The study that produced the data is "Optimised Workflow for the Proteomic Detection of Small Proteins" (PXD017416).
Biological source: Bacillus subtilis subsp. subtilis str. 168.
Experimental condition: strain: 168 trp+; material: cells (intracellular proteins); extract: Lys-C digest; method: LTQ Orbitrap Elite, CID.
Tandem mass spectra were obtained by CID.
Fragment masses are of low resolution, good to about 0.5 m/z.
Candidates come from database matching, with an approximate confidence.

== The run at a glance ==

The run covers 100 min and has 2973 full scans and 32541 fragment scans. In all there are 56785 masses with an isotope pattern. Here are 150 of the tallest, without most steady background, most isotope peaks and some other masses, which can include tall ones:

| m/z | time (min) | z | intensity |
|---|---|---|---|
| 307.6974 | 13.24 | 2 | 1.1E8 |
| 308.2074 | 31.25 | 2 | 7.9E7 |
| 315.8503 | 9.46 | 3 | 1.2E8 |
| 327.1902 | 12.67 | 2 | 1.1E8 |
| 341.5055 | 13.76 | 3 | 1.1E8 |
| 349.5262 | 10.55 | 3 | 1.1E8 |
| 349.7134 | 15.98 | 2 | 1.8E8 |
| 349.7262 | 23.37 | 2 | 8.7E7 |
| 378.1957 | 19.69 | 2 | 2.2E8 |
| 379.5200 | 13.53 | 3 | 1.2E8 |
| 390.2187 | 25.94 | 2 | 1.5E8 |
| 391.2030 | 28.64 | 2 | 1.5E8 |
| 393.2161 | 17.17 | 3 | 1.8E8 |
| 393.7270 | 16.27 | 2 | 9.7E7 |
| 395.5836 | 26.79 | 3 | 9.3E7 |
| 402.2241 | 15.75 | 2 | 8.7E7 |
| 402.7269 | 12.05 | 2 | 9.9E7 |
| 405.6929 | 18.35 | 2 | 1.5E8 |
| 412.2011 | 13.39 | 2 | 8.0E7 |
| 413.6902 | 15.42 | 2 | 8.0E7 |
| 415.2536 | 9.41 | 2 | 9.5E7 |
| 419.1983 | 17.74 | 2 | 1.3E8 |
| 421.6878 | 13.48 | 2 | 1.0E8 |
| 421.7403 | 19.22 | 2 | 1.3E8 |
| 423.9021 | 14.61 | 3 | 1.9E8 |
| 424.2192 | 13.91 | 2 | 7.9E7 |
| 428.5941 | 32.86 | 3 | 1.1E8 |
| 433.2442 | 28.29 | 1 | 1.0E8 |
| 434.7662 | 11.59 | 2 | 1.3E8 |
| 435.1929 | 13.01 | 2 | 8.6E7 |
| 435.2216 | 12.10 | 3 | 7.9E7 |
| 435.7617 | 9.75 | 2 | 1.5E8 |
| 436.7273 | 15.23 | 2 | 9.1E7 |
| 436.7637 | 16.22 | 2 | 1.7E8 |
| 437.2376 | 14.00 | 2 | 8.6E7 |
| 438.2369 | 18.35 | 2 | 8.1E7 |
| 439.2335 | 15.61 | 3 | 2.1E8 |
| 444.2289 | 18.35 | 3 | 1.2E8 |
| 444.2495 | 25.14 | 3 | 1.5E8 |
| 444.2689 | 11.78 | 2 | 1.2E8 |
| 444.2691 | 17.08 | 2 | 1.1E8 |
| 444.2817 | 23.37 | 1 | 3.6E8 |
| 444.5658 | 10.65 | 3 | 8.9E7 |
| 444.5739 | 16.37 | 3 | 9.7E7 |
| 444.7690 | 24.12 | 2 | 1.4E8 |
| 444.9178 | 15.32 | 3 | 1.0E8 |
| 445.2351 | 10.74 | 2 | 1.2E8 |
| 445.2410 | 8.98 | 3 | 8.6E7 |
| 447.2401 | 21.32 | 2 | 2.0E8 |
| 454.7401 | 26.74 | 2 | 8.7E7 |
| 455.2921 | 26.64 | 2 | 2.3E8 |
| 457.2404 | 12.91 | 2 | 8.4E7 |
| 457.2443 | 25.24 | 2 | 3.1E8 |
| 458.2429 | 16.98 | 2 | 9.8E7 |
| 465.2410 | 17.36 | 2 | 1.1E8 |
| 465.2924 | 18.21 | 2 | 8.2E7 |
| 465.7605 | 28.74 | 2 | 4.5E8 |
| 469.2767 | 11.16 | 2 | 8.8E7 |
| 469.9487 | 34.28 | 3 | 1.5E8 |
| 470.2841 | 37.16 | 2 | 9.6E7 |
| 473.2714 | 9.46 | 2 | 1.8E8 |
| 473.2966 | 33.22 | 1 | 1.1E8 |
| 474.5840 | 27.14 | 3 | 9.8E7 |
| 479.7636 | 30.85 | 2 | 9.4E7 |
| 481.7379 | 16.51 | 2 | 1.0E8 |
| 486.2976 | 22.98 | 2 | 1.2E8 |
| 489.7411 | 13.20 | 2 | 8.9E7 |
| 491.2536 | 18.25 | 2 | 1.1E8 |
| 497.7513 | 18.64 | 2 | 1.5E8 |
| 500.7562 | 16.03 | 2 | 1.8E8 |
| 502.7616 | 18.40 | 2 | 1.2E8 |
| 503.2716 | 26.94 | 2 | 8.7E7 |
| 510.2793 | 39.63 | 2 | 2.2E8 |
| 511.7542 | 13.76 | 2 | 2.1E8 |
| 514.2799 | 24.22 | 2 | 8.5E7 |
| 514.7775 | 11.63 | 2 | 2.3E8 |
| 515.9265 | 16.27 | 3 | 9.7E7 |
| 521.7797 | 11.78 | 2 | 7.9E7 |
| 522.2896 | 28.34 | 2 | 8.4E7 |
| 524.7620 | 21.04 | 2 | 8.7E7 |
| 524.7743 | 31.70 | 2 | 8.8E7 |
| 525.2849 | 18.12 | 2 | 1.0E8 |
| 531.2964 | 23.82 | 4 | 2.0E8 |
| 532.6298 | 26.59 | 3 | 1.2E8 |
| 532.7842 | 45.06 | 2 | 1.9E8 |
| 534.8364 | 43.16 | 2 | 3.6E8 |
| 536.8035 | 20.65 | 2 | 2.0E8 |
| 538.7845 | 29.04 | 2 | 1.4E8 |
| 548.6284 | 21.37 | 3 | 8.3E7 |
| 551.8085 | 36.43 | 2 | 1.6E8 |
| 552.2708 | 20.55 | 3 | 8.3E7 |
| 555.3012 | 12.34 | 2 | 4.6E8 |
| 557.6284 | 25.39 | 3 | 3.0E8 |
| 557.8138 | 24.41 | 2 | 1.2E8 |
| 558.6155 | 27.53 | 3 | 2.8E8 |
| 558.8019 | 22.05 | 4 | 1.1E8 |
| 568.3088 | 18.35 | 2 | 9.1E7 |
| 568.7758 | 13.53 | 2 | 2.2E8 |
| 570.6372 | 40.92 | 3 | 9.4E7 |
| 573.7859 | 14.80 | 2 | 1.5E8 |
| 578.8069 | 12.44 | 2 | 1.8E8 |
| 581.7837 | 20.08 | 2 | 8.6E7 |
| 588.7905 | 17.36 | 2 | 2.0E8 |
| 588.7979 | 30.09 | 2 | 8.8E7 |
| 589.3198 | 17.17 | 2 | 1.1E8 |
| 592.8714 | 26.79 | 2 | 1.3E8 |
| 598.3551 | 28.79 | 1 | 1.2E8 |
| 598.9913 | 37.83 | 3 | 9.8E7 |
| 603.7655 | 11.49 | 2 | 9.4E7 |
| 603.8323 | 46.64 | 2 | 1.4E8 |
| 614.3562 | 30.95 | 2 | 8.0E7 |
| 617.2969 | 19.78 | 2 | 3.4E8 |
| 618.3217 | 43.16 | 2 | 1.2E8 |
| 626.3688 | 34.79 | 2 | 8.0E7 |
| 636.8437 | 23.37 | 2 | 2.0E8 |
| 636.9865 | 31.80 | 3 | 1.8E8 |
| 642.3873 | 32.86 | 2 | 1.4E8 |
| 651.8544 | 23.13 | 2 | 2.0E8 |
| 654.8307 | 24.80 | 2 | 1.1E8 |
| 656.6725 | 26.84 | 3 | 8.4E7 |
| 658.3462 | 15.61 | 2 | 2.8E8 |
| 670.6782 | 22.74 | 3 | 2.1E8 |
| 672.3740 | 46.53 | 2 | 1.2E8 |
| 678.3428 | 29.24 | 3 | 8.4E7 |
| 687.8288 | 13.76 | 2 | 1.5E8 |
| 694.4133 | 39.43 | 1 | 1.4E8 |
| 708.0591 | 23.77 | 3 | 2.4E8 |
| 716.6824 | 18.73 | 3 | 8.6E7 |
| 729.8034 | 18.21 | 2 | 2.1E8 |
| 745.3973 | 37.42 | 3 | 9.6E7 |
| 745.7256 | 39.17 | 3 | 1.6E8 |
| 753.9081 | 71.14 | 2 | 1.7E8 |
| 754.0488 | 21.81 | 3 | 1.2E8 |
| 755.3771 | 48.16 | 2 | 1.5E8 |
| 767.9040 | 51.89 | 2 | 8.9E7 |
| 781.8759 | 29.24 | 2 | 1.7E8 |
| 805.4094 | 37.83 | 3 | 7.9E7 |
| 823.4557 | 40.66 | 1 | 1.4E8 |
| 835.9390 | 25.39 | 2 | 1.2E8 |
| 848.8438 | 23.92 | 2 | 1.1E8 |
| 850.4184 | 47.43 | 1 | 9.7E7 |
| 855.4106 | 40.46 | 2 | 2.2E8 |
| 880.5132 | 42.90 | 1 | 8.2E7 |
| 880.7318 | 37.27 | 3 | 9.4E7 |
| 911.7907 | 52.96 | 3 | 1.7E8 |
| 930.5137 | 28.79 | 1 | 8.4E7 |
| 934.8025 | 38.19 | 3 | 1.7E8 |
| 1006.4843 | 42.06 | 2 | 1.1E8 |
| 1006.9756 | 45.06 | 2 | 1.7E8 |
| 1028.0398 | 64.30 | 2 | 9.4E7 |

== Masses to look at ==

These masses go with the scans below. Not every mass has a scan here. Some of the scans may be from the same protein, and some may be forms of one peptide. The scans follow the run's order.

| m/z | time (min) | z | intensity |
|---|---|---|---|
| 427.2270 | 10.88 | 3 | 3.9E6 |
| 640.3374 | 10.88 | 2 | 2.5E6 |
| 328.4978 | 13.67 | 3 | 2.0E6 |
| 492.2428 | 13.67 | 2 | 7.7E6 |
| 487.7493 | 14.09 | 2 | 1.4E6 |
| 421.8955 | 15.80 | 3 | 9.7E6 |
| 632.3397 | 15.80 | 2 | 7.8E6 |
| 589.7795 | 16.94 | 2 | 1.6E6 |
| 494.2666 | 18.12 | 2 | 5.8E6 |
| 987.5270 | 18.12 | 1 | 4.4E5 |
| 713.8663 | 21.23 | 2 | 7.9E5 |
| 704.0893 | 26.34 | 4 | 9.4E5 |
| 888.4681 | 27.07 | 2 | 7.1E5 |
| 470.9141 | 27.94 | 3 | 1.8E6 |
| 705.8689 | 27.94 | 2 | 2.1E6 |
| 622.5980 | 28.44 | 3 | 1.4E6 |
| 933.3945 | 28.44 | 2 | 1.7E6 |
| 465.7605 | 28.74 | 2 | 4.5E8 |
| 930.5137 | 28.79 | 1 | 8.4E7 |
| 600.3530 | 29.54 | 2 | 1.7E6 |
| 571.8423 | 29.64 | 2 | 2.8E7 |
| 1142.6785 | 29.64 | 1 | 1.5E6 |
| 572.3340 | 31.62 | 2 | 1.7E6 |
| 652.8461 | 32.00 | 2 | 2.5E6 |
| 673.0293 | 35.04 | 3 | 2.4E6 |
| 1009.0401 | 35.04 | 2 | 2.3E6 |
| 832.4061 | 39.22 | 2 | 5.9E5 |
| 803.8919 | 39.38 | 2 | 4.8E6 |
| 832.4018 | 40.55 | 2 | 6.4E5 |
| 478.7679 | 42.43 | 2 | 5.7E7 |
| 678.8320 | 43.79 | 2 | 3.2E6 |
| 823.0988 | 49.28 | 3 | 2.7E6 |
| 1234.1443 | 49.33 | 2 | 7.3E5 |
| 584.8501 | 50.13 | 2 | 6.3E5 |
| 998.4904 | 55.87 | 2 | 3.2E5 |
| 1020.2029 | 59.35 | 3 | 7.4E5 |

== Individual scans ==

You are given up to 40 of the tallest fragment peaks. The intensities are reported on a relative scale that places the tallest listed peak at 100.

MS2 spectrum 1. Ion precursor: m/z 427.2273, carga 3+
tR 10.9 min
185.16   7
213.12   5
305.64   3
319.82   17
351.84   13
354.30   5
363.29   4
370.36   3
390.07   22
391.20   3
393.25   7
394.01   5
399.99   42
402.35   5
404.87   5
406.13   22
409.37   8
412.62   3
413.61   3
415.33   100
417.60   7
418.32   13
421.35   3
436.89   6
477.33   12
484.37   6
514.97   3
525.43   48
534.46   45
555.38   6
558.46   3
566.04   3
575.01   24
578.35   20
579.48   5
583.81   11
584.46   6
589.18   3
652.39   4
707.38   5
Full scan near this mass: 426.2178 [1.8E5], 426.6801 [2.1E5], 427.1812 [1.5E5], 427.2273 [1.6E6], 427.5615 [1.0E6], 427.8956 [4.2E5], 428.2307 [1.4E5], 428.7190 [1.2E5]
Candidate sequences:
1. LVRDAM[+15.9949]TSGVSK [0.99]
Assigned peaks:
mz,ion
213.12,b2+
351.84,b6++
363.29,y7++
402.35,b7++
477.33,y5+
484.37,b4+
525.43,y10-H2O++
534.46,y10++
555.38,b5+
575.01,y11-H2O++
578.35,y6+
579.48,y6+ 13C
583.81,y11++
707.38,y7-H2O+

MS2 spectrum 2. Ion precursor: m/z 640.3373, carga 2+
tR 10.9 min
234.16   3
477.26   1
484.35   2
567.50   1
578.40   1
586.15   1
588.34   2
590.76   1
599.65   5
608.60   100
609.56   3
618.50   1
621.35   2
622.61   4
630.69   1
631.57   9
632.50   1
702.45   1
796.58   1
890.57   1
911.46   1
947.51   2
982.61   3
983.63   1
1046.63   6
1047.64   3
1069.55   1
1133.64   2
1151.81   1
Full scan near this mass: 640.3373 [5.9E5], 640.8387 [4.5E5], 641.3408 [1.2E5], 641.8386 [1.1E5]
Candidate sequences:
1. LVRDAM[+15.9949]TSGVSK [0.90]
Assigned peaks:
mz,ion
234.16,y2+
484.35,b4+
631.57,prec-H2O++
702.45,b6+
947.51,b9+
1046.63,b10+
1047.64,b10+ 13C
1133.64,b11+

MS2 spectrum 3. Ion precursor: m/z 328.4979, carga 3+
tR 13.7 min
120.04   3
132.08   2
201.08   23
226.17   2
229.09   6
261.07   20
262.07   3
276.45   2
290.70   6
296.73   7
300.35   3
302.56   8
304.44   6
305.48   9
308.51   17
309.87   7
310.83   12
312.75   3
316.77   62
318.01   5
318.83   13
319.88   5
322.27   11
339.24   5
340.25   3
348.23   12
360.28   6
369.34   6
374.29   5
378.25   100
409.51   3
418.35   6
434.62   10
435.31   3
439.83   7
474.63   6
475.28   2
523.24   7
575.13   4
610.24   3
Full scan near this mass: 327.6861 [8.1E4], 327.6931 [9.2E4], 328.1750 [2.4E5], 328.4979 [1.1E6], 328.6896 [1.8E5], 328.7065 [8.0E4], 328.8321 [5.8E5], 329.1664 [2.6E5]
Candidate sequences:
1. DIHEDINK [0.98]
Assigned peaks:
mz,ion
201.08,a2+
229.09,b2+
261.07,y2+
305.48,b5++
309.87,y5++
348.23,b3-H2O+
374.29,y3+
378.25,y6++
434.62,y7++
610.24,b5+

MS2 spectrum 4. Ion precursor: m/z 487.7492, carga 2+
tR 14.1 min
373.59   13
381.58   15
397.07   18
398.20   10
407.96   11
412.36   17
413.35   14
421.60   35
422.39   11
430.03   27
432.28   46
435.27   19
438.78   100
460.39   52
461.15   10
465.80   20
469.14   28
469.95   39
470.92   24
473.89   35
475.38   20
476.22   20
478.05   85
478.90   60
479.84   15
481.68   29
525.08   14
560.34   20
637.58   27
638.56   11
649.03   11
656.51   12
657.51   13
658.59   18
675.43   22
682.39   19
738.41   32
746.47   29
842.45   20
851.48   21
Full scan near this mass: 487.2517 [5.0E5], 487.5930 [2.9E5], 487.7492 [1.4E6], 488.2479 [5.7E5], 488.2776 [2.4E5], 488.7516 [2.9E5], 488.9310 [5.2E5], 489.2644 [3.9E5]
Candidate sequences:
1. EVADQGRIS [0.99]
Assigned peaks:
mz,ion
432.28,y4+
560.34,y5+
675.43,y6+
738.41,b7-H2O+
746.47,y7+
851.48,b8-H2O+

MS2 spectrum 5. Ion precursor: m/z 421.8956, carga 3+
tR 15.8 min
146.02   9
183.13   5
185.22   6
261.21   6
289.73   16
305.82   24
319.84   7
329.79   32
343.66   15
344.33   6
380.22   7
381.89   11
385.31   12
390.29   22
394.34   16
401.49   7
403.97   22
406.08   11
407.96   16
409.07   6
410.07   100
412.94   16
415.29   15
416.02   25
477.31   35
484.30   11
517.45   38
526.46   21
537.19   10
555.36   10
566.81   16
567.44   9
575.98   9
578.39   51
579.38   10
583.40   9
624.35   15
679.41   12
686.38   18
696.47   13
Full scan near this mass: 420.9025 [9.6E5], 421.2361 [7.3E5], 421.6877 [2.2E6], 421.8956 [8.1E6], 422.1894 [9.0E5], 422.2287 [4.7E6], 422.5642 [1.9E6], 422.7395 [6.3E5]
Against scan 1, this peptide measures about 16.00 Da lighter. The peaks in common include that scan's b4+, b5+, y5+ and y6+. Shifted by that mass, divided by the ion's charge: that scan's b6++ to 343.66, b7++ to 394.34, y10++ to 526.46, y11++ to 575.98.
Candidate sequences:
1. LVRDAMTSGVSK [0.99]
Assigned peaks:
mz,ion
289.73,y6++
343.66,b6++
381.89,y8-H2O++
385.31,b7-H2O++
390.29,y4+
394.34,b7++
416.02,prec-H2O+++
477.31,y5+
484.30,b4+
517.45,y10-H2O++
526.46,y10++
555.36,b5+
575.98,y11++
578.39,y6+
579.38,y6+ 13C
686.38,b6+

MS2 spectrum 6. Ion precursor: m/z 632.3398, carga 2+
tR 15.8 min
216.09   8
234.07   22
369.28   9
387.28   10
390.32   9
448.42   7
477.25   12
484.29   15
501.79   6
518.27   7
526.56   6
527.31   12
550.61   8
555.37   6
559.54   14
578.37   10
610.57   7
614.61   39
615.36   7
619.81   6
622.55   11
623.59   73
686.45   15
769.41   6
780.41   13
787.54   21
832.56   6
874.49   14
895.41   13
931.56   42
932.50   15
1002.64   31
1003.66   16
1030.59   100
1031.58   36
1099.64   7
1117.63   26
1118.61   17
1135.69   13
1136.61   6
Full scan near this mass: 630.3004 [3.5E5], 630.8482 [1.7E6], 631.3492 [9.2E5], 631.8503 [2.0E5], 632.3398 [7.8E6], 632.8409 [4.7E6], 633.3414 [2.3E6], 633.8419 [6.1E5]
The same neutral mass as scan 5, at another charge and at about the same time. Shared peaks include scan 5's b4+, b5+, b6+, y4+, y5+, y6+ and y10++.
Candidate sequences:
1. LVRDAMTSGVSK [0.99]
Assigned peaks:
mz,ion
216.09,y2-H2O+
234.07,y2+
369.28,b3+
390.32,y4+
448.42,y9++
477.25,y5+
484.29,b4+
526.56,y10++
527.31,a5+
555.37,b5+
559.54,b11++
578.37,y6+
623.59,prec-H2O++
686.45,b6+
769.41,b7-H2O+
780.41,y8+
787.54,b7+
874.49,b8+
895.41,y9+
931.56,b9+
932.50,b9+ 13C
1002.64,a10+
1030.59,b10+
1031.58,b10+ 13C
1099.64,b11-H2O+
1117.63,b11+
1118.61,b11+ 13C

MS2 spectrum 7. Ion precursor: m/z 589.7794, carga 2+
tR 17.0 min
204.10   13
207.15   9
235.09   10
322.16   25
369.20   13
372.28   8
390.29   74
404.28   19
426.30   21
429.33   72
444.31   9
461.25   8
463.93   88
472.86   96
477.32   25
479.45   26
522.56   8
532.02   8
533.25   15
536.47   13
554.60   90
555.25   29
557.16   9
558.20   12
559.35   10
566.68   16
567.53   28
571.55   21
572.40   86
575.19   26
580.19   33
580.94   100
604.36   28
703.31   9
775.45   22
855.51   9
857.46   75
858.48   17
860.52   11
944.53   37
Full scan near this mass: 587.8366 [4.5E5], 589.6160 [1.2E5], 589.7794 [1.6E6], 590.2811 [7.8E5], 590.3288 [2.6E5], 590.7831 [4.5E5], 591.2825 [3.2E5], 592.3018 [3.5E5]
Candidate sequences:
1. AYSPGVAEPC[+57.0215]K [0.99]
Assigned peaks:
mz,ion
207.15,a2+
235.09,b2+
322.16,b3+
404.28,y3+
429.33,y8++
472.86,y9++
533.25,y4+
554.60,y10++
575.19,b6+
580.94,prec-H2O++
604.36,y5+
703.31,y6+
775.45,b8+
857.46,y8+
858.48,y8+ 13C
944.53,y9+

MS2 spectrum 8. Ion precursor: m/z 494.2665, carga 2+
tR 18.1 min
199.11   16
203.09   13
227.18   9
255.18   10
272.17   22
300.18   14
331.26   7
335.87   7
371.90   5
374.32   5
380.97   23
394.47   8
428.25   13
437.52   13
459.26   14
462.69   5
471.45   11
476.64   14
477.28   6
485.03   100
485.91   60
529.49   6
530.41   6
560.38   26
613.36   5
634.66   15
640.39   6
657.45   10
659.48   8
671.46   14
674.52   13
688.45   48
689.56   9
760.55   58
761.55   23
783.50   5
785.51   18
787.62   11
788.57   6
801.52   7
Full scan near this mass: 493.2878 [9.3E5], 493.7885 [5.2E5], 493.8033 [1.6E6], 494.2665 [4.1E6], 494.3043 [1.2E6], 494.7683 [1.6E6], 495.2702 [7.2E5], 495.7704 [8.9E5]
Candidate sequences:
1. WLQTGAKPS [0.99]
Assigned peaks:
mz,ion
203.09,y2+
272.17,a2+
300.18,b2+
331.26,y3+
335.87,y7-H2O++
428.25,b3+
459.26,y5+
485.03,prec-H2O++
529.49,b4+
560.38,y6+
640.39,b6-NH3+
657.45,b6+
688.45,y7+
689.56,y7+ 13C
783.50,y8-H2O+
785.51,b7+
801.52,y8+

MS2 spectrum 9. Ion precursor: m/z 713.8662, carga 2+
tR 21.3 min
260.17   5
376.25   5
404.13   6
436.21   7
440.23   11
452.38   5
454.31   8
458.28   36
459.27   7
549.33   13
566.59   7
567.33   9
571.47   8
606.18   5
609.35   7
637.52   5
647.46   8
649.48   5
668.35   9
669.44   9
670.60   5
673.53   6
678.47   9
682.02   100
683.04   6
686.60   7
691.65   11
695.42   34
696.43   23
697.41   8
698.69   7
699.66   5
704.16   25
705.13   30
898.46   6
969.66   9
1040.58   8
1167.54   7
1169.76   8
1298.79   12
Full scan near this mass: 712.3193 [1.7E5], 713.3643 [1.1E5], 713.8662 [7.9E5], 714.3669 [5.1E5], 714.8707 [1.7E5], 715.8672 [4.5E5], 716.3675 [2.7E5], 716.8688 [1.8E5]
Candidate sequences:
1. KEEAANM[+15.9949]YTILK [0.99]
Assigned peaks:
mz,ion
260.17,y2+
440.23,b4-H2O+
458.28,b4+
459.27,b4+ 13C
637.52,y5+
705.13,prec-H2O++
898.46,y7+
969.66,y8+
1040.58,y9+
1167.54,b10+
1169.76,y10+
1298.79,y11+

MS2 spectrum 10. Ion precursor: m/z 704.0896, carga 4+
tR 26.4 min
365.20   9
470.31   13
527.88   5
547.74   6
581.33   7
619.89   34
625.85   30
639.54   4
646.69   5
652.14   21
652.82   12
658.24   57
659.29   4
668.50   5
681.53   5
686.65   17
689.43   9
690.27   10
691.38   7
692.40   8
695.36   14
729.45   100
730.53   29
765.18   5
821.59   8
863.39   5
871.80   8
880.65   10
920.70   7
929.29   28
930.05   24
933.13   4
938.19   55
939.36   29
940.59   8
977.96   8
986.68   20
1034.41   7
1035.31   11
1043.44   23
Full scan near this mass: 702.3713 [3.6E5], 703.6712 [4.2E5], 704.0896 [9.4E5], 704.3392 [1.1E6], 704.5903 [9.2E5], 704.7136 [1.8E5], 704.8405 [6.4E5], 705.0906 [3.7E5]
Candidate sequences:
1. QQNKPNENPEHNDLTDPIPNEELK [0.90]
Assigned peaks:
mz,ion
365.20,y6++
470.31,y8++
527.88,y9++
625.85,b16+++
658.24,b17+++
729.45,y6+
730.53,y6+ 13C
880.65,b15++
938.19,b16++
986.68,b17++
1043.44,b18++ or y18-H2O++

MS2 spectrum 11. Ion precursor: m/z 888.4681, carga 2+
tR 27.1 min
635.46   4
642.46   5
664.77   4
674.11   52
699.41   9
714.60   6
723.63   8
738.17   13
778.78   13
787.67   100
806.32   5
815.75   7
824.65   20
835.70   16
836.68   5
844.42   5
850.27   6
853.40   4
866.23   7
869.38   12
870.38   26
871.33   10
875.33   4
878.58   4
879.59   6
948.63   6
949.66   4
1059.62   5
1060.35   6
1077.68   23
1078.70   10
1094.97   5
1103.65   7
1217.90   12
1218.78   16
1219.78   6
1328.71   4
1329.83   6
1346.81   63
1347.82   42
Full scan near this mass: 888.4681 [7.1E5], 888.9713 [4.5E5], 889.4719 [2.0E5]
Candidate sequences:
1. SDVKPGDELTVRFGQK [0.99]
Assigned peaks:
mz,ion
635.46,y5+
674.11,y12++
699.41,b7+
738.17,y13++
778.78,y14-H2O++
787.67,y14++
835.70,y7+
836.68,y7+ 13C
879.59,prec-H2O++
948.63,y8+
949.66,y8+ 13C
1059.62,y9-H2O+
1077.68,y9+
1078.70,y9+ 13C
1328.71,y12-H2O+
1329.83,y12-NH3+
1346.81,y12+
1347.82,y12+ 13C

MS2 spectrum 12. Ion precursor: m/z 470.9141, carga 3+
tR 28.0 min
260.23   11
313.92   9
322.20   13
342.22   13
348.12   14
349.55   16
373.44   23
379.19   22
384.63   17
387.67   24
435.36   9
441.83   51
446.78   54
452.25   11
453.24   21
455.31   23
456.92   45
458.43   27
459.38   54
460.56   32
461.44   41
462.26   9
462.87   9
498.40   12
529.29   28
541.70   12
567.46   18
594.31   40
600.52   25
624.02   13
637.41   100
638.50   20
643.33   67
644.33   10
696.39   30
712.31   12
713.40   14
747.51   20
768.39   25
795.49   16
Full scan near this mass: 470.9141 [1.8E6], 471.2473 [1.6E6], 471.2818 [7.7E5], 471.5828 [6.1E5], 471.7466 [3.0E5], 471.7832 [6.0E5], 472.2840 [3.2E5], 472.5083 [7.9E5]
Against scan 9, the neutral mass is about 16.00 Da lighter. The peaks in common include scan 9's b4+, y2+ and y5+.
Candidate sequences:
1. KEEAANMYTILK [0.99]
Assigned peaks:
mz,ion
260.23,y2+
322.20,b6++
373.44,y3+
387.67,b7++
441.83,y7++
458.43,b4+
529.29,b5+
567.46,b10-H2O++
624.02,b11-H2O++
637.41,y5+
638.50,y5+ 13C
643.33,b6+
644.33,b6+ 13C
768.39,y6+

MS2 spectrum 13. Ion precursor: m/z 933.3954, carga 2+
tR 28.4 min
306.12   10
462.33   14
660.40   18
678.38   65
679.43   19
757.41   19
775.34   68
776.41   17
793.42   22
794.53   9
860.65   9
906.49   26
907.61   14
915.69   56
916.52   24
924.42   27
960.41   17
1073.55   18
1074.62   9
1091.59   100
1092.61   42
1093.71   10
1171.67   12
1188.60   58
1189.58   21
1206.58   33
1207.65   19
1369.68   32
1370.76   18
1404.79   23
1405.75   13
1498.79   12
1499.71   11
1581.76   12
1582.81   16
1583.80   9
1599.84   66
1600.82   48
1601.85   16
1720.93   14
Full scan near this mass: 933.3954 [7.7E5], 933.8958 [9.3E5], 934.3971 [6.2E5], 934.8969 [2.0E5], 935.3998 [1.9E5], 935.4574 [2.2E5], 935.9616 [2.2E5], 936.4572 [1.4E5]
Candidate sequences:
1. HETEYDGQLDSEWEK [0.99]
Assigned peaks:
mz,ion
462.33,y3+
660.40,b5+
678.38,y5+
679.43,y5+ 13C
757.41,b6-H2O+
775.34,b6+
793.42,y6+
794.53,y6+ 13C
860.65,b14++
906.49,y7+
907.61,y7+ 13C
924.42,prec-H2O++
960.41,b8+
1073.55,b9+
1074.62,b9+ 13C
1091.59,y9+
1092.61,y9+ 13C
1188.60,b10+
1206.58,y10+
1207.65,y10+ 13C
1369.68,y11+
1370.76,y11+ 13C
1404.79,b12+
1405.75,b12+ 13C
1498.79,y12+
1499.71,y12+ 13C
1581.76,y13-H2O+
1582.81,y13-NH3+
1583.80,y13-NH3+ 13C
1599.84,y13+
1600.82,y13+ 13C

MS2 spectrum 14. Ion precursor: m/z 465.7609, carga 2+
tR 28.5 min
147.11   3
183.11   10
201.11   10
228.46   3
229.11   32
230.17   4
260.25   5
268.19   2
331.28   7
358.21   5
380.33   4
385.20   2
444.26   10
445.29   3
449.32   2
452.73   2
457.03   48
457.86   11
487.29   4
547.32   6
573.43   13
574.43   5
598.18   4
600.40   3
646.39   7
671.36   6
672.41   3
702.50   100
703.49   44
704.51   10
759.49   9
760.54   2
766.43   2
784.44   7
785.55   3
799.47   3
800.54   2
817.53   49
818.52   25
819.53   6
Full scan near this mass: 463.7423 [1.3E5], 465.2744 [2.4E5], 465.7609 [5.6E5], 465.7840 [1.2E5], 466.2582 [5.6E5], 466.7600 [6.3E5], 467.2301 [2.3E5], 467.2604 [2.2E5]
Candidate sequences:
1. IDEELALK [0.99]
Assigned peaks:
mz,ion
147.11,y1+
201.11,a2+
229.11,b2+
260.25,y2+
331.28,y3+
358.21,b3+
444.26,y4+
445.29,y4+ 13C
457.03,prec-H2O++
487.29,b4+
573.43,y5+
574.43,y5+ 13C
600.40,b5+
671.36,b6+
672.41,b6+ 13C
702.50,y6+
703.49,y6+ 13C
766.43,b7-H2O+
784.44,b7+
785.55,b7+ 13C
799.47,y7-H2O+
817.53,y7+
818.52,y7+ 13C

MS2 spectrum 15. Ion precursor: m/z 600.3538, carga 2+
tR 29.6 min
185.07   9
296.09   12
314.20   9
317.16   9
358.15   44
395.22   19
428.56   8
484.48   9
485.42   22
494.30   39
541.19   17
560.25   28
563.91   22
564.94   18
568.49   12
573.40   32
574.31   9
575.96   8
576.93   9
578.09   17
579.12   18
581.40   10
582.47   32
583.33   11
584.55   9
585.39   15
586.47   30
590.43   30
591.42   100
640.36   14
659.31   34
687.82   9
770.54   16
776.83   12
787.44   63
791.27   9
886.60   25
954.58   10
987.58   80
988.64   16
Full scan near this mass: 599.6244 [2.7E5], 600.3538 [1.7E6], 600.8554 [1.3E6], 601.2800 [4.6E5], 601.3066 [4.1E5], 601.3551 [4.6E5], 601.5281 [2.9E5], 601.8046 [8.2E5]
Candidate sequences:
1. LVTVQVNE[+57.0215]LK [0.55]
2. LVTVQVNELK[+57.0215] [0.10]
The fragments leave the site open.
Assigned peaks (top candidate):
mz,ion
185.07,a2+
296.09,b3-H2O+
314.20,b3+
395.22,b4-H2O+
494.30,y8++
541.19,b5+
560.25,y4+
591.42,prec-H2O++
640.36,b6+
659.31,y5+
787.44,y6+
886.60,y7+
987.58,y8+
988.64,y8+ 13C

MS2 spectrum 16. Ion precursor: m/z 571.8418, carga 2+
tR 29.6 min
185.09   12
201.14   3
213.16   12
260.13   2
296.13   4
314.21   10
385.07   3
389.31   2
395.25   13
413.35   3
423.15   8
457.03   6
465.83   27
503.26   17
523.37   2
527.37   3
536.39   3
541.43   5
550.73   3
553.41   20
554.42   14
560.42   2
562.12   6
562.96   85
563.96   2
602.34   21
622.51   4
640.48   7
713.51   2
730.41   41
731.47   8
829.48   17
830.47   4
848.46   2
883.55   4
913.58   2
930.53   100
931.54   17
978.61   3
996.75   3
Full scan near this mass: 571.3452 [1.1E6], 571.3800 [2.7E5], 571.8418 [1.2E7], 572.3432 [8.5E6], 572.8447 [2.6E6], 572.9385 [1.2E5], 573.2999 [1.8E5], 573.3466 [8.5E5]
Candidate sequences:
1. LVTVQVNELK [0.99]
Assigned peaks:
mz,ion
185.09,a2+
213.16,b2+
260.13,y2+
296.13,b3-H2O+
314.21,b3+
389.31,y3+
395.25,b4-H2O+
413.35,b4+
465.83,y8++
503.26,y4+
523.37,b5-H2O+
541.43,b5+
562.96,prec-H2O++
602.34,y5+
622.51,b6-H2O+
640.48,b6+
713.51,y6-NH3+
730.41,y6+
731.47,y6+ 13C
829.48,y7+
830.47,y7+ 13C
883.55,b8+
913.58,y8-NH3+
930.53,y8+
931.54,y8+ 13C
978.61,b9-H2O+

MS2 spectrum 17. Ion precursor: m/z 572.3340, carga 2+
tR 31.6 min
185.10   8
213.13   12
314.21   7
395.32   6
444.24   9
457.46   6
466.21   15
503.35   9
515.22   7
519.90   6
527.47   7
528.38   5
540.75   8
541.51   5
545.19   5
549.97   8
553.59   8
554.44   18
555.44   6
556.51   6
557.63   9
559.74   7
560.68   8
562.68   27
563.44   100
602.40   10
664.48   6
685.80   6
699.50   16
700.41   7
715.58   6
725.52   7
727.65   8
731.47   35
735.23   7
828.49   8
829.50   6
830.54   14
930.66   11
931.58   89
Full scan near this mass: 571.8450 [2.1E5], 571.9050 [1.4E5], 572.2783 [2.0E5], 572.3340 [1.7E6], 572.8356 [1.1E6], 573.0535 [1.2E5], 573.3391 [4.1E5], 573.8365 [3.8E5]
Against scan 16, this peptide measures about 0.98 Da heavier. The peaks in common include that scan's b2+, b3+, y4+, y5+ and y8++.
Candidate sequences:
1. LVTVQ[+0.9840]VNELK [0.95]
Assigned peaks:
mz,ion
185.10,a2+
213.13,b2+
314.21,b3+
395.32,b4-H2O+
466.21,y8++
503.35,y4+
563.44,prec-H2O++
602.40,y5+
731.47,y6+
830.54,y7+
931.58,y8+

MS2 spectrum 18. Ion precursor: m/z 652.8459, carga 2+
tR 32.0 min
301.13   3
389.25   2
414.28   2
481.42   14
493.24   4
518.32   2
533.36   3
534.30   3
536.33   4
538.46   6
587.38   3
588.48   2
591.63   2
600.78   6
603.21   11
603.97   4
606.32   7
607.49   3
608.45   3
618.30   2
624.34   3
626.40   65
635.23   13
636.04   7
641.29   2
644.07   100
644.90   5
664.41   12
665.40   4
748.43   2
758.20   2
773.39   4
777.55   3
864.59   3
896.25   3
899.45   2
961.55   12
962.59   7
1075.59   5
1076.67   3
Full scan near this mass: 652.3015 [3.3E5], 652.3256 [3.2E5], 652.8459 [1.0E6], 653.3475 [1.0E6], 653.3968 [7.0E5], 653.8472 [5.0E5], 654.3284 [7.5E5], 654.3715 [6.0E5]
Candidate sequences:
1. QTNPSIQFLEK [0.99]
Assigned peaks:
mz,ion
389.25,y3+
481.42,y8++
518.32,y4-H2O+
536.33,y4+
538.46,y9++
624.34,b6-NH3+
641.29,b6+
644.07,prec-H2O++
664.41,y5+
665.40,y5+ 13C
777.55,y6+
864.59,y7+
899.45,b8-NH3+
961.55,y8+
962.59,y8+ 13C
1075.59,y9+
1076.67,y9+ 13C

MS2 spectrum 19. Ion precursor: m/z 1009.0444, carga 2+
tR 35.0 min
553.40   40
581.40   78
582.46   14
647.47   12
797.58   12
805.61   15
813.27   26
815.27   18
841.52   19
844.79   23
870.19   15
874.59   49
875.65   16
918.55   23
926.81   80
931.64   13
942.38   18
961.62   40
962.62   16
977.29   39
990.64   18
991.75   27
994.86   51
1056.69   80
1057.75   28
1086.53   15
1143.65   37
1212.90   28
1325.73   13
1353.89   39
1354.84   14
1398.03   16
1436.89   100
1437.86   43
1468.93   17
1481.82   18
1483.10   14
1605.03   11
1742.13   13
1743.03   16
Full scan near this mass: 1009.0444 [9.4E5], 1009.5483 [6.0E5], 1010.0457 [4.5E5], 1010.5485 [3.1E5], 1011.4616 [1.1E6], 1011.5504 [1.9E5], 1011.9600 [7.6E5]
Candidate sequences:
1. SIERNLQTNPSIQFLEK [0.98]
Assigned peaks:
mz,ion
647.47,y5-NH3+
815.27,b14++
841.52,b7+
844.79,y14++
942.38,b8+
961.62,y8+
962.62,y8+ 13C
1056.69,b9+
1057.75,b9+ 13C
1325.73,a12+
1353.89,b12+
1354.84,b12+ 13C
1481.82,b13+
1742.13,b15+
1743.03,b15+ 13C

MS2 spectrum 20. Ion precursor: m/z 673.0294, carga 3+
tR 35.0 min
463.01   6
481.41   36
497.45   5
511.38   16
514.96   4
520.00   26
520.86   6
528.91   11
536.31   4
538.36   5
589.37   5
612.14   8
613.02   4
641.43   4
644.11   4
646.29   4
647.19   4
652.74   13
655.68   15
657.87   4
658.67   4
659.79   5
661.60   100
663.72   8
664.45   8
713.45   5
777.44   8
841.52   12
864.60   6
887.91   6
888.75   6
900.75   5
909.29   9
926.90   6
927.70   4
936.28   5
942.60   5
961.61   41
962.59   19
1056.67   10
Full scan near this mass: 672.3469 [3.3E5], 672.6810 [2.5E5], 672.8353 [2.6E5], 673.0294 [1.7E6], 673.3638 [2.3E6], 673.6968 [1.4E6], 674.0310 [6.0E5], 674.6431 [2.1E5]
The same neutral mass as scan 19, at another charge and at about the same time. Shared peaks include that scan's b7+, b8+, b9+ and y8+.
Candidate sequences:
1. SIERNLQTNPSIQFLEK [0.99]
Assigned peaks:
mz,ion
481.41,y8++
520.00,b9-H2O++
528.91,b9++
536.31,y4+
538.36,y9++
612.14,b11-H2O++
652.74,y11++
664.45,y5+
713.45,b6+
777.44,y6+
841.52,b7+
864.60,y7+
909.29,y15++
936.28,b16++
942.60,b8+
961.61,y8+
962.59,y8+ 13C
1056.67,b9+

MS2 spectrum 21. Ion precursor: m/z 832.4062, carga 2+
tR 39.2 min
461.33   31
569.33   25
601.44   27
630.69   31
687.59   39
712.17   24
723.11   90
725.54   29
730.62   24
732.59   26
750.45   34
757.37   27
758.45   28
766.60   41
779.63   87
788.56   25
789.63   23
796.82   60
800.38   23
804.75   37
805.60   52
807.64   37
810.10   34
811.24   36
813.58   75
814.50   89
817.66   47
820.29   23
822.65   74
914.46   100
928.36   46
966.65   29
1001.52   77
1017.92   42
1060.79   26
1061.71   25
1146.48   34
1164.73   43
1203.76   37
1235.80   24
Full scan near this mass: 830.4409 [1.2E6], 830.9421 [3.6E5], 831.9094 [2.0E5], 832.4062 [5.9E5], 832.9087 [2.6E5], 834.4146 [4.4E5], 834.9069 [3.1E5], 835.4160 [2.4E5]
Candidate sequences: not identified

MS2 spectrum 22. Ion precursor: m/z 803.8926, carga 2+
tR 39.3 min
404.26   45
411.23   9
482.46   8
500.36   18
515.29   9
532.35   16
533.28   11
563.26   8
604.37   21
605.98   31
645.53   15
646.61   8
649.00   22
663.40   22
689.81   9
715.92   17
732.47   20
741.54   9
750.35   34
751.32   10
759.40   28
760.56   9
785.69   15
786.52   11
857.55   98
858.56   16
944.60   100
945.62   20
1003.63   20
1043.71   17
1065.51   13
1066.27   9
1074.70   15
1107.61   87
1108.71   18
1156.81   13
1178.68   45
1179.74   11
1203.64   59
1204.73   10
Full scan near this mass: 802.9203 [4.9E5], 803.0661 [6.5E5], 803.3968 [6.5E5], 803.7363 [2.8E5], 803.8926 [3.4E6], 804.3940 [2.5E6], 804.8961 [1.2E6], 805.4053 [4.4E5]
Compared with scan 7, the neutral mass is about 428.23 Da heavier. The peaks in common include scan 7's y3+, y4+, y5+, y8+ and y9+. Moved by the same mass: scan 7's b2+ to 663.40 (b6+ here), b3+ to 750.35 (b7+ here), b6+ to 1003.63 (b10+ here), b8+ to 1203.64 (b12+ here).
Candidate sequences:
1. DLSLAYSPGVAEPC[+57.0215]K [0.99]
Assigned peaks:
mz,ion
404.26,y3+
411.23,b4-H2O+
500.36,b5+
515.29,y4-H2O+
533.28,y4+
604.37,y5+
663.40,b6+
732.47,b7-H2O+
750.35,b7+
751.32,b7+ 13C
857.55,y8+
858.56,y8+ 13C
944.60,y9+
945.62,y9+ 13C
1003.63,b10+
1074.70,b11+
1107.61,y10+
1108.71,y10+ 13C
1178.68,y11+
1179.74,y11+ 13C
1203.64,b12+
1204.73,b12+ 13C

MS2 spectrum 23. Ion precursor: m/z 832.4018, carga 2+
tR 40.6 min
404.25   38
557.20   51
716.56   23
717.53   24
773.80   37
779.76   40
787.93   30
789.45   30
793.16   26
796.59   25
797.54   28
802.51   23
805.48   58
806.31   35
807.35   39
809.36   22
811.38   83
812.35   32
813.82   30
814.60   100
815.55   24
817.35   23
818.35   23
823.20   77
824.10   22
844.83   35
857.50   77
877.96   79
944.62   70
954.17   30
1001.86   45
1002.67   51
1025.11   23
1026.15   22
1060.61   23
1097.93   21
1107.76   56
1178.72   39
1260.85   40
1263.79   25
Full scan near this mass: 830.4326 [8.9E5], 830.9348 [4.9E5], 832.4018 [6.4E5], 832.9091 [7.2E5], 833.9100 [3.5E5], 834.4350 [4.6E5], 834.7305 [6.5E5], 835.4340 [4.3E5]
Candidate sequences:
1. [+57.0215]-DLSLAYSPGVAEPC[+57.0215]K [0.30]
2. D[+57.0215]LSLAYSPGVAEPC[+57.0215]K [0.05]
The fragments leave the site open.
Assigned peaks (top candidate):
mz,ion
404.25,y3+
557.20,b5+
789.45,b7-H2O+
807.35,b7+
823.20,prec-H2O++
857.50,y8+
944.62,y9+
1060.61,b10+
1107.76,y10+
1178.72,y11+
1260.85,b12+

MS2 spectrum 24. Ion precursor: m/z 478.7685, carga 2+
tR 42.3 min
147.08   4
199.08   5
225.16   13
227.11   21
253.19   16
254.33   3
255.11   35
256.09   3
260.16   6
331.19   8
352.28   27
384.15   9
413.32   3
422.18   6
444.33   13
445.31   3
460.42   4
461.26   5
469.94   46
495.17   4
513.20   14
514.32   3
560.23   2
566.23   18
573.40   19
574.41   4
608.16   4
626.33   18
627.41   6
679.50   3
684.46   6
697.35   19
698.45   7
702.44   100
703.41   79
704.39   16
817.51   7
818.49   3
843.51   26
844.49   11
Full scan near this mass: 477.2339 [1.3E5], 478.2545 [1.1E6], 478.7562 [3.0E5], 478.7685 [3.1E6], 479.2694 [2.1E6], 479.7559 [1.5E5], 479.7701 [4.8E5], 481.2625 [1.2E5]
Against scan 14, the neutral mass is about 26.02 Da heavier. The peaks in common include that scan's y1+, y2+, y3+, y4+, y5+, y6+ and y7+. Shifted by that mass: scan 14's b2+ to 255.11, b3+ to 384.15, b4+ to 513.20, b5+ to 626.33, b6+ to 697.35.
Candidate sequences:
1. [+26.0157]-IDEELALK [0.65]
Assigned peaks:
mz,ion
147.08,y1+
227.11,a2+
255.11,b2+
260.16,y2+
331.19,y3+
384.15,b3+
444.33,y4+
445.31,y4+ 13C
469.94,prec-H2O++
495.17,b4-H2O+
513.20,b4+
514.32,b4+ 13C
573.40,y5+
574.41,y5+ 13C
626.33,b5+
627.41,b5+ 13C
684.46,y6-H2O+
697.35,b6+
698.45,b6+ 13C
702.44,y6+
817.51,y7+
818.49,y7+ 13C

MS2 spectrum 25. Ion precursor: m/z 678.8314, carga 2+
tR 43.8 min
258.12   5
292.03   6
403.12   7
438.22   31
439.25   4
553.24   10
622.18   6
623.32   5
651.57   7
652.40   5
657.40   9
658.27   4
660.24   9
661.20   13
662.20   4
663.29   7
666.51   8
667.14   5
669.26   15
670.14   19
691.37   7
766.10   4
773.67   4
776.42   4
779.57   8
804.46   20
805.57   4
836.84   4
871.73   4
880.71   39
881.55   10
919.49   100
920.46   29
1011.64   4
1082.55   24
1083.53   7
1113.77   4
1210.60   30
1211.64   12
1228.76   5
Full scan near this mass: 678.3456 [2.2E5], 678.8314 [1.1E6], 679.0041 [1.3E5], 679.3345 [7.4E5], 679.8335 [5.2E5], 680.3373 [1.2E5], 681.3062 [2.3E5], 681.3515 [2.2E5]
Candidate sequences:
1. [-17.0265]-QFREFLDYQK [0.99]
Assigned peaks:
mz,ion
258.12,y2-NH3+
438.22,y3+
439.25,y3+ 13C
553.24,y4+
663.29,a5+
666.51,y5+
670.14,prec-H2O++
691.37,b5+
776.42,a6+
804.46,b6+
805.57,b6+ 13C
919.49,b7+
920.46,b7+ 13C
1082.55,b8+
1083.53,b8+ 13C
1210.60,b9+
1211.64,b9+ 13C
1228.76,y9-NH3+

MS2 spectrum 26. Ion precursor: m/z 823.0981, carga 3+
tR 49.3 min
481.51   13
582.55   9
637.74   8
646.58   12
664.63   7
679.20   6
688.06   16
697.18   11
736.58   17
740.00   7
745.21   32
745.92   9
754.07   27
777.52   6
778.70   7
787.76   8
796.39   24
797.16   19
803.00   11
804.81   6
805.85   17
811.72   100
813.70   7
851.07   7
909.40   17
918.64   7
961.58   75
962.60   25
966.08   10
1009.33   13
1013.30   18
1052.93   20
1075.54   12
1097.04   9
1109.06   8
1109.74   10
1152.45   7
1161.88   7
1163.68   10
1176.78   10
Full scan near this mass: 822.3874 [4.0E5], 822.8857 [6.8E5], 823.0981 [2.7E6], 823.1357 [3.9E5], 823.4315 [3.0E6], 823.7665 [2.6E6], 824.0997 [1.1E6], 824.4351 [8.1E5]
Compared with scan 20, the neutral mass is about 450.21 Da heavier. The peaks in common include scan 20's y5+, y6+, y8+, y8++ and y15++. Moved by the same mass, divided by the ion's charge: scan 20's b6+ to 1163.68 (b10+ here), b9++ to 754.07 (b13++ here).
Candidate sequences:
1. SYLSSIERNLQTNPSIQFLEK [0.99]
Assigned peaks:
mz,ion
481.51,y8++
582.55,b10++
646.58,b11++
664.63,y5+
688.06,b12-H2O++
697.18,b12++
740.00,y19+++
745.21,b13-H2O++
754.07,b13++
777.52,y6+
909.40,y15++
918.64,b8-H2O+
961.58,y8+
962.60,y8+ 13C
1009.33,y17++
1052.93,y18++
1075.54,y9+
1097.04,b19++
1109.06,y19++
1163.68,b10+
1176.78,y10+

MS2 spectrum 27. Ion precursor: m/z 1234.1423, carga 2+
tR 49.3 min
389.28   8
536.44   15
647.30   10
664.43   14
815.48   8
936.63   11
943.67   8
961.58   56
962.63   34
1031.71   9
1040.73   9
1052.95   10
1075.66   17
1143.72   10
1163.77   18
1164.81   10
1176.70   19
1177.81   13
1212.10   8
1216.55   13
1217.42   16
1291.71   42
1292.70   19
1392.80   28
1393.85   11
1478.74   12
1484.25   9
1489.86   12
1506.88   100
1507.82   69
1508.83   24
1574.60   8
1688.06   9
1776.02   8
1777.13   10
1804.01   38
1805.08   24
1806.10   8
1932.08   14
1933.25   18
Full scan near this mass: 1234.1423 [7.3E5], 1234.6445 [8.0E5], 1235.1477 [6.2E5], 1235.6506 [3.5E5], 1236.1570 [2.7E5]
Same neutral mass as scan 26, at another charge and at about the same time. Shared peaks include that scan's b10+, y5+, y8+, y9+, y10+ and y18++.
Candidate sequences:
1. SYLSSIERNLQTNPSIQFLEK [0.99]
Assigned peaks:
mz,ion
389.28,y3+
536.44,y4+
664.43,y5+
936.63,b8+
943.67,y8-H2O+
961.58,y8+
962.63,y8+ 13C
1052.95,y18++
1075.66,y9+
1163.77,b10+
1164.81,b10+ 13C
1176.70,y10+
1177.81,y10+ 13C
1291.71,b11+
1292.70,b11+ 13C
1392.80,b12+
1393.85,b12+ 13C
1489.86,b13-NH3+
1506.88,b13+
1507.82,b13+ 13C
1688.06,y14+
1776.02,a16+
1804.01,b16+
1805.08,b16+ 13C
1932.08,b17+
1933.25,b17+ 13C

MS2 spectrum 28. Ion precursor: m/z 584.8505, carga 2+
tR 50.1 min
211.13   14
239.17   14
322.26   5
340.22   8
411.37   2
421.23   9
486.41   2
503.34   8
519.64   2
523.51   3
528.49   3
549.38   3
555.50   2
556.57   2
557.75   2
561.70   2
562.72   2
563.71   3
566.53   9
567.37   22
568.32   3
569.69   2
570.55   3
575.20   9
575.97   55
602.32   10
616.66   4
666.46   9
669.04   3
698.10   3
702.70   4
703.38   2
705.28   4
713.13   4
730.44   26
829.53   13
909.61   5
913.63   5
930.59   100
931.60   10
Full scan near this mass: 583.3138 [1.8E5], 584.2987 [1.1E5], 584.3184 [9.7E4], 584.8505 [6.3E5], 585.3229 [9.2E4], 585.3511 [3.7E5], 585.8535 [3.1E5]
Against scan 16, the neutral mass is about 26.02 Da heavier. Shared peaks include scan 16's y4+, y5+, y6+, y7+ and y8+. Shifted by that mass: scan 16's b2+ to 239.17, b3+ to 340.22, b5+ to 567.37, b6+ to 666.46, b8+ to 909.61.
Candidate sequences:
1. [+26.0157]-LVTVQVNELK [0.75]
Assigned peaks:
mz,ion
211.13,a2+
239.17,b2+
322.26,b3-H2O+
340.22,b3+
411.37,a4+
421.23,b4-H2O+
503.34,y4+
549.38,b5-H2O+
567.37,b5+
568.32,b5+ 13C
575.97,prec-H2O++
602.32,y5+
666.46,b6+
730.44,y6+
829.53,y7+
909.61,b8+
913.63,y8-NH3+
930.59,y8+
931.60,y8+ 13C

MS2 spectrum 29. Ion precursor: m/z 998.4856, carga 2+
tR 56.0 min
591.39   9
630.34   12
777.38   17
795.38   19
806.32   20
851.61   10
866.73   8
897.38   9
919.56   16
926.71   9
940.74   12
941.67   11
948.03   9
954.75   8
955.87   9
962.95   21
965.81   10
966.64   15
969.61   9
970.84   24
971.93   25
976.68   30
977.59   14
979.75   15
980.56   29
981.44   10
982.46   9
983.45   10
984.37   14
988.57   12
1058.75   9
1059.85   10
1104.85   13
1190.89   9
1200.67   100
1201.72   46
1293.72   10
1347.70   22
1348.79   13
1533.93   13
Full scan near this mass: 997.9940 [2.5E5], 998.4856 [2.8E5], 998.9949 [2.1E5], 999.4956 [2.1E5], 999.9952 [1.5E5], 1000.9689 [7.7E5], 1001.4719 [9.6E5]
Candidate sequences:
1. SFAGVDAFPIALNTN[+0.9840]DVDK as its M+1 isotope [0.65]
2. SFAGVDAFPIALN[+0.9840]TNDVDK as its M+1 isotope [0.20]
Assigned peaks (top candidate):
mz,ion
591.39,y5+
630.34,b7-H2O+
777.38,b8-H2O+
795.38,b8+
806.32,y7+
919.56,y8+
954.75,y18++
1200.67,y11+
1201.72,y11+ 13C
1347.70,y12+
1348.79,y12+ 13C

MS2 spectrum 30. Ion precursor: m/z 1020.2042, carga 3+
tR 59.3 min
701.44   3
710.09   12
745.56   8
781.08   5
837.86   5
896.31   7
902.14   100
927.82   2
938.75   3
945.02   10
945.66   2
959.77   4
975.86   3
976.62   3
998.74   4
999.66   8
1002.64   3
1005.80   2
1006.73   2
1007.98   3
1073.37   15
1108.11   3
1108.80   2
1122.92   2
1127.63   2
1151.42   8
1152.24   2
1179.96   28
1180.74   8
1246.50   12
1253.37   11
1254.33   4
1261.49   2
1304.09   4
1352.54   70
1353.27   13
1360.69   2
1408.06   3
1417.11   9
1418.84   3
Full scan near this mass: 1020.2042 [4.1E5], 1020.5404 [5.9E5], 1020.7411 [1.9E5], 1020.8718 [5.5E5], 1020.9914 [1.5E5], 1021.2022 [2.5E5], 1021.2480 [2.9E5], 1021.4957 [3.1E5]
Candidate sequences:
1. LLEPTFGGVNLEDIAAPNC[+57.0215]FIIEERLK [0.99]
Assigned peaks:
mz,ion
701.44,b6+
710.09,y11++ or y18-H2O+++
745.56,y12++
902.14,y24+++
945.02,y25+++
959.77,y16++
1073.37,y18++
1127.63,b21-H2O++
1151.42,y20++
1179.96,y21++
1253.37,y22++
1352.54,y24++
1417.11,y25++
1418.84,y11+

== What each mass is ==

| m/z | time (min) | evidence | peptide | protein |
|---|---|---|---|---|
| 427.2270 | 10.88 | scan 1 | LVRDAM[+15.9949]TSGVSK | sinR |
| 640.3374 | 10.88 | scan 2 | LVRDAM[+15.9949]TSGVSK | sinR |
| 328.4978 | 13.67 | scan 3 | DIHEDINK | ytsJ |
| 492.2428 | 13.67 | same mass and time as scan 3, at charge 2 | DIHEDINK | ytsJ |
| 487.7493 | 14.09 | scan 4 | EVADQGRIS | rqcP |
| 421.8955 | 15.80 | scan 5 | LVRDAMTSGVSK | sinR |
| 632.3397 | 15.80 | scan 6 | LVRDAMTSGVSK | sinR |
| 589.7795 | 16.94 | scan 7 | AYSPGVAEPC[+57.0215]K | ytsJ |
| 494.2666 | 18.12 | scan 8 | WLQTGAKPS | rpsP |
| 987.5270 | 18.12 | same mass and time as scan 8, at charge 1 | WLQTGAKPS | rpsP |
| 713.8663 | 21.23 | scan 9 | KEEAANM[+15.9949]YTILK | rqcP |
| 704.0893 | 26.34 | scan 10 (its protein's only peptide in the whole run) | QQNKPNENPEHNDLTDPIPNEELK | yczO (rests on one peptide) |
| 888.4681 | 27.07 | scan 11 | SDVKPGDELTVRFGQK | rqcP |
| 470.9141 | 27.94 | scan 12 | KEEAANMYTILK | rqcP |
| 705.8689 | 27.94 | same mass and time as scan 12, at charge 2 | KEEAANMYTILK | rqcP |
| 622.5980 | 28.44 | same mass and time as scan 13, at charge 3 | HETEYDGQLDSEWEK | sinR |
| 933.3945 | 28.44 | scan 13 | HETEYDGQLDSEWEK | sinR |
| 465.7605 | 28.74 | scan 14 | IDEELALK | rpsP |
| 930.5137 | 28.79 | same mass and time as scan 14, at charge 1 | IDEELALK | rpsP |
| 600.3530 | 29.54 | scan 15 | LVTVQVNE[+57.0215]LK (uncertain) | rqcP, if the peptide is right |
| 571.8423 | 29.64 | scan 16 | LVTVQVNELK | rqcP |
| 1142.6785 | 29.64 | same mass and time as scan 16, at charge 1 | LVTVQVNELK | rqcP |
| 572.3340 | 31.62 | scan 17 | LVTVQ[+0.9840]VNELK | rqcP |
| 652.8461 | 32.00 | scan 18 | QTNPSIQFLEK | sinR |
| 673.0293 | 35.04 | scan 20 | SIERNLQTNPSIQFLEK | sinR |
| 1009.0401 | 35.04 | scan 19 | SIERNLQTNPSIQFLEK | sinR |
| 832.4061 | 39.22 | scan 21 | unassigned | - |
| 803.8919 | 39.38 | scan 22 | DLSLAYSPGVAEPC[+57.0215]K | ytsJ |
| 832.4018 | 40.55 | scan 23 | [+57.0215]-DLSLAYSPGVAEPC[+57.0215]K (only a guess) | ytsJ, if the peptide is right |
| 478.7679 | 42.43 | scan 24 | [+26.0157]-IDEELALK (uncertain) | rpsP, if the peptide is right |
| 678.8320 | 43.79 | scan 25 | [-17.0265]-QFREFLDYQK | sinR |
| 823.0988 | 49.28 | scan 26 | SYLSSIERNLQTNPSIQFLEK | sinR |
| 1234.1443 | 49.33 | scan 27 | SYLSSIERNLQTNPSIQFLEK | sinR |
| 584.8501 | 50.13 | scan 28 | [+26.0157]-LVTVQVNELK (uncertain) | rqcP, if the peptide is right |
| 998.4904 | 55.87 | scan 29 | SFAGVDAFPIALNTN[+0.9840]DVDK as its M+1 isotope (uncertain) | ytsJ |
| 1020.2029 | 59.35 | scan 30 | LLEPTFGGVNLEDIAAPNC[+57.0215]FIIEERLK | ytsJ |

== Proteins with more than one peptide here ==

- Scans 1, 2, 5, 6, 13, 18, 19, 20, 25, 26 and 27: 6 peptides of HTH-type transcriptional regulator SinR (sinR, P06533). These scans cover residues 29-49, 66-92 and 94-103 of its 111 residues.
- Scans 3, 7, 22, 29 and 30: 5 peptides of Bifunctional malic/malolactic enzyme (ytsJ, O34962). These scans cover residues 31-53, 97-115 and 122-148 of its 410 residues. Scan 23 may belong here too.
- Scans 4, 9, 11, 12, 16 and 17: 4 peptides of RQC P-site tRNA stabilizing factor (rqcP, P37557). These scans cover residues 21-29, 39-64 and 69-80 of its 86 residues. Scans 15 and 28 may belong here too.
- Scans 8 and 14: 2 peptides of Small ribosomal subunit protein bS16 (rpsP, P21474). These scans cover residues 51-67 of its 90 residues. Scan 24 may belong here too.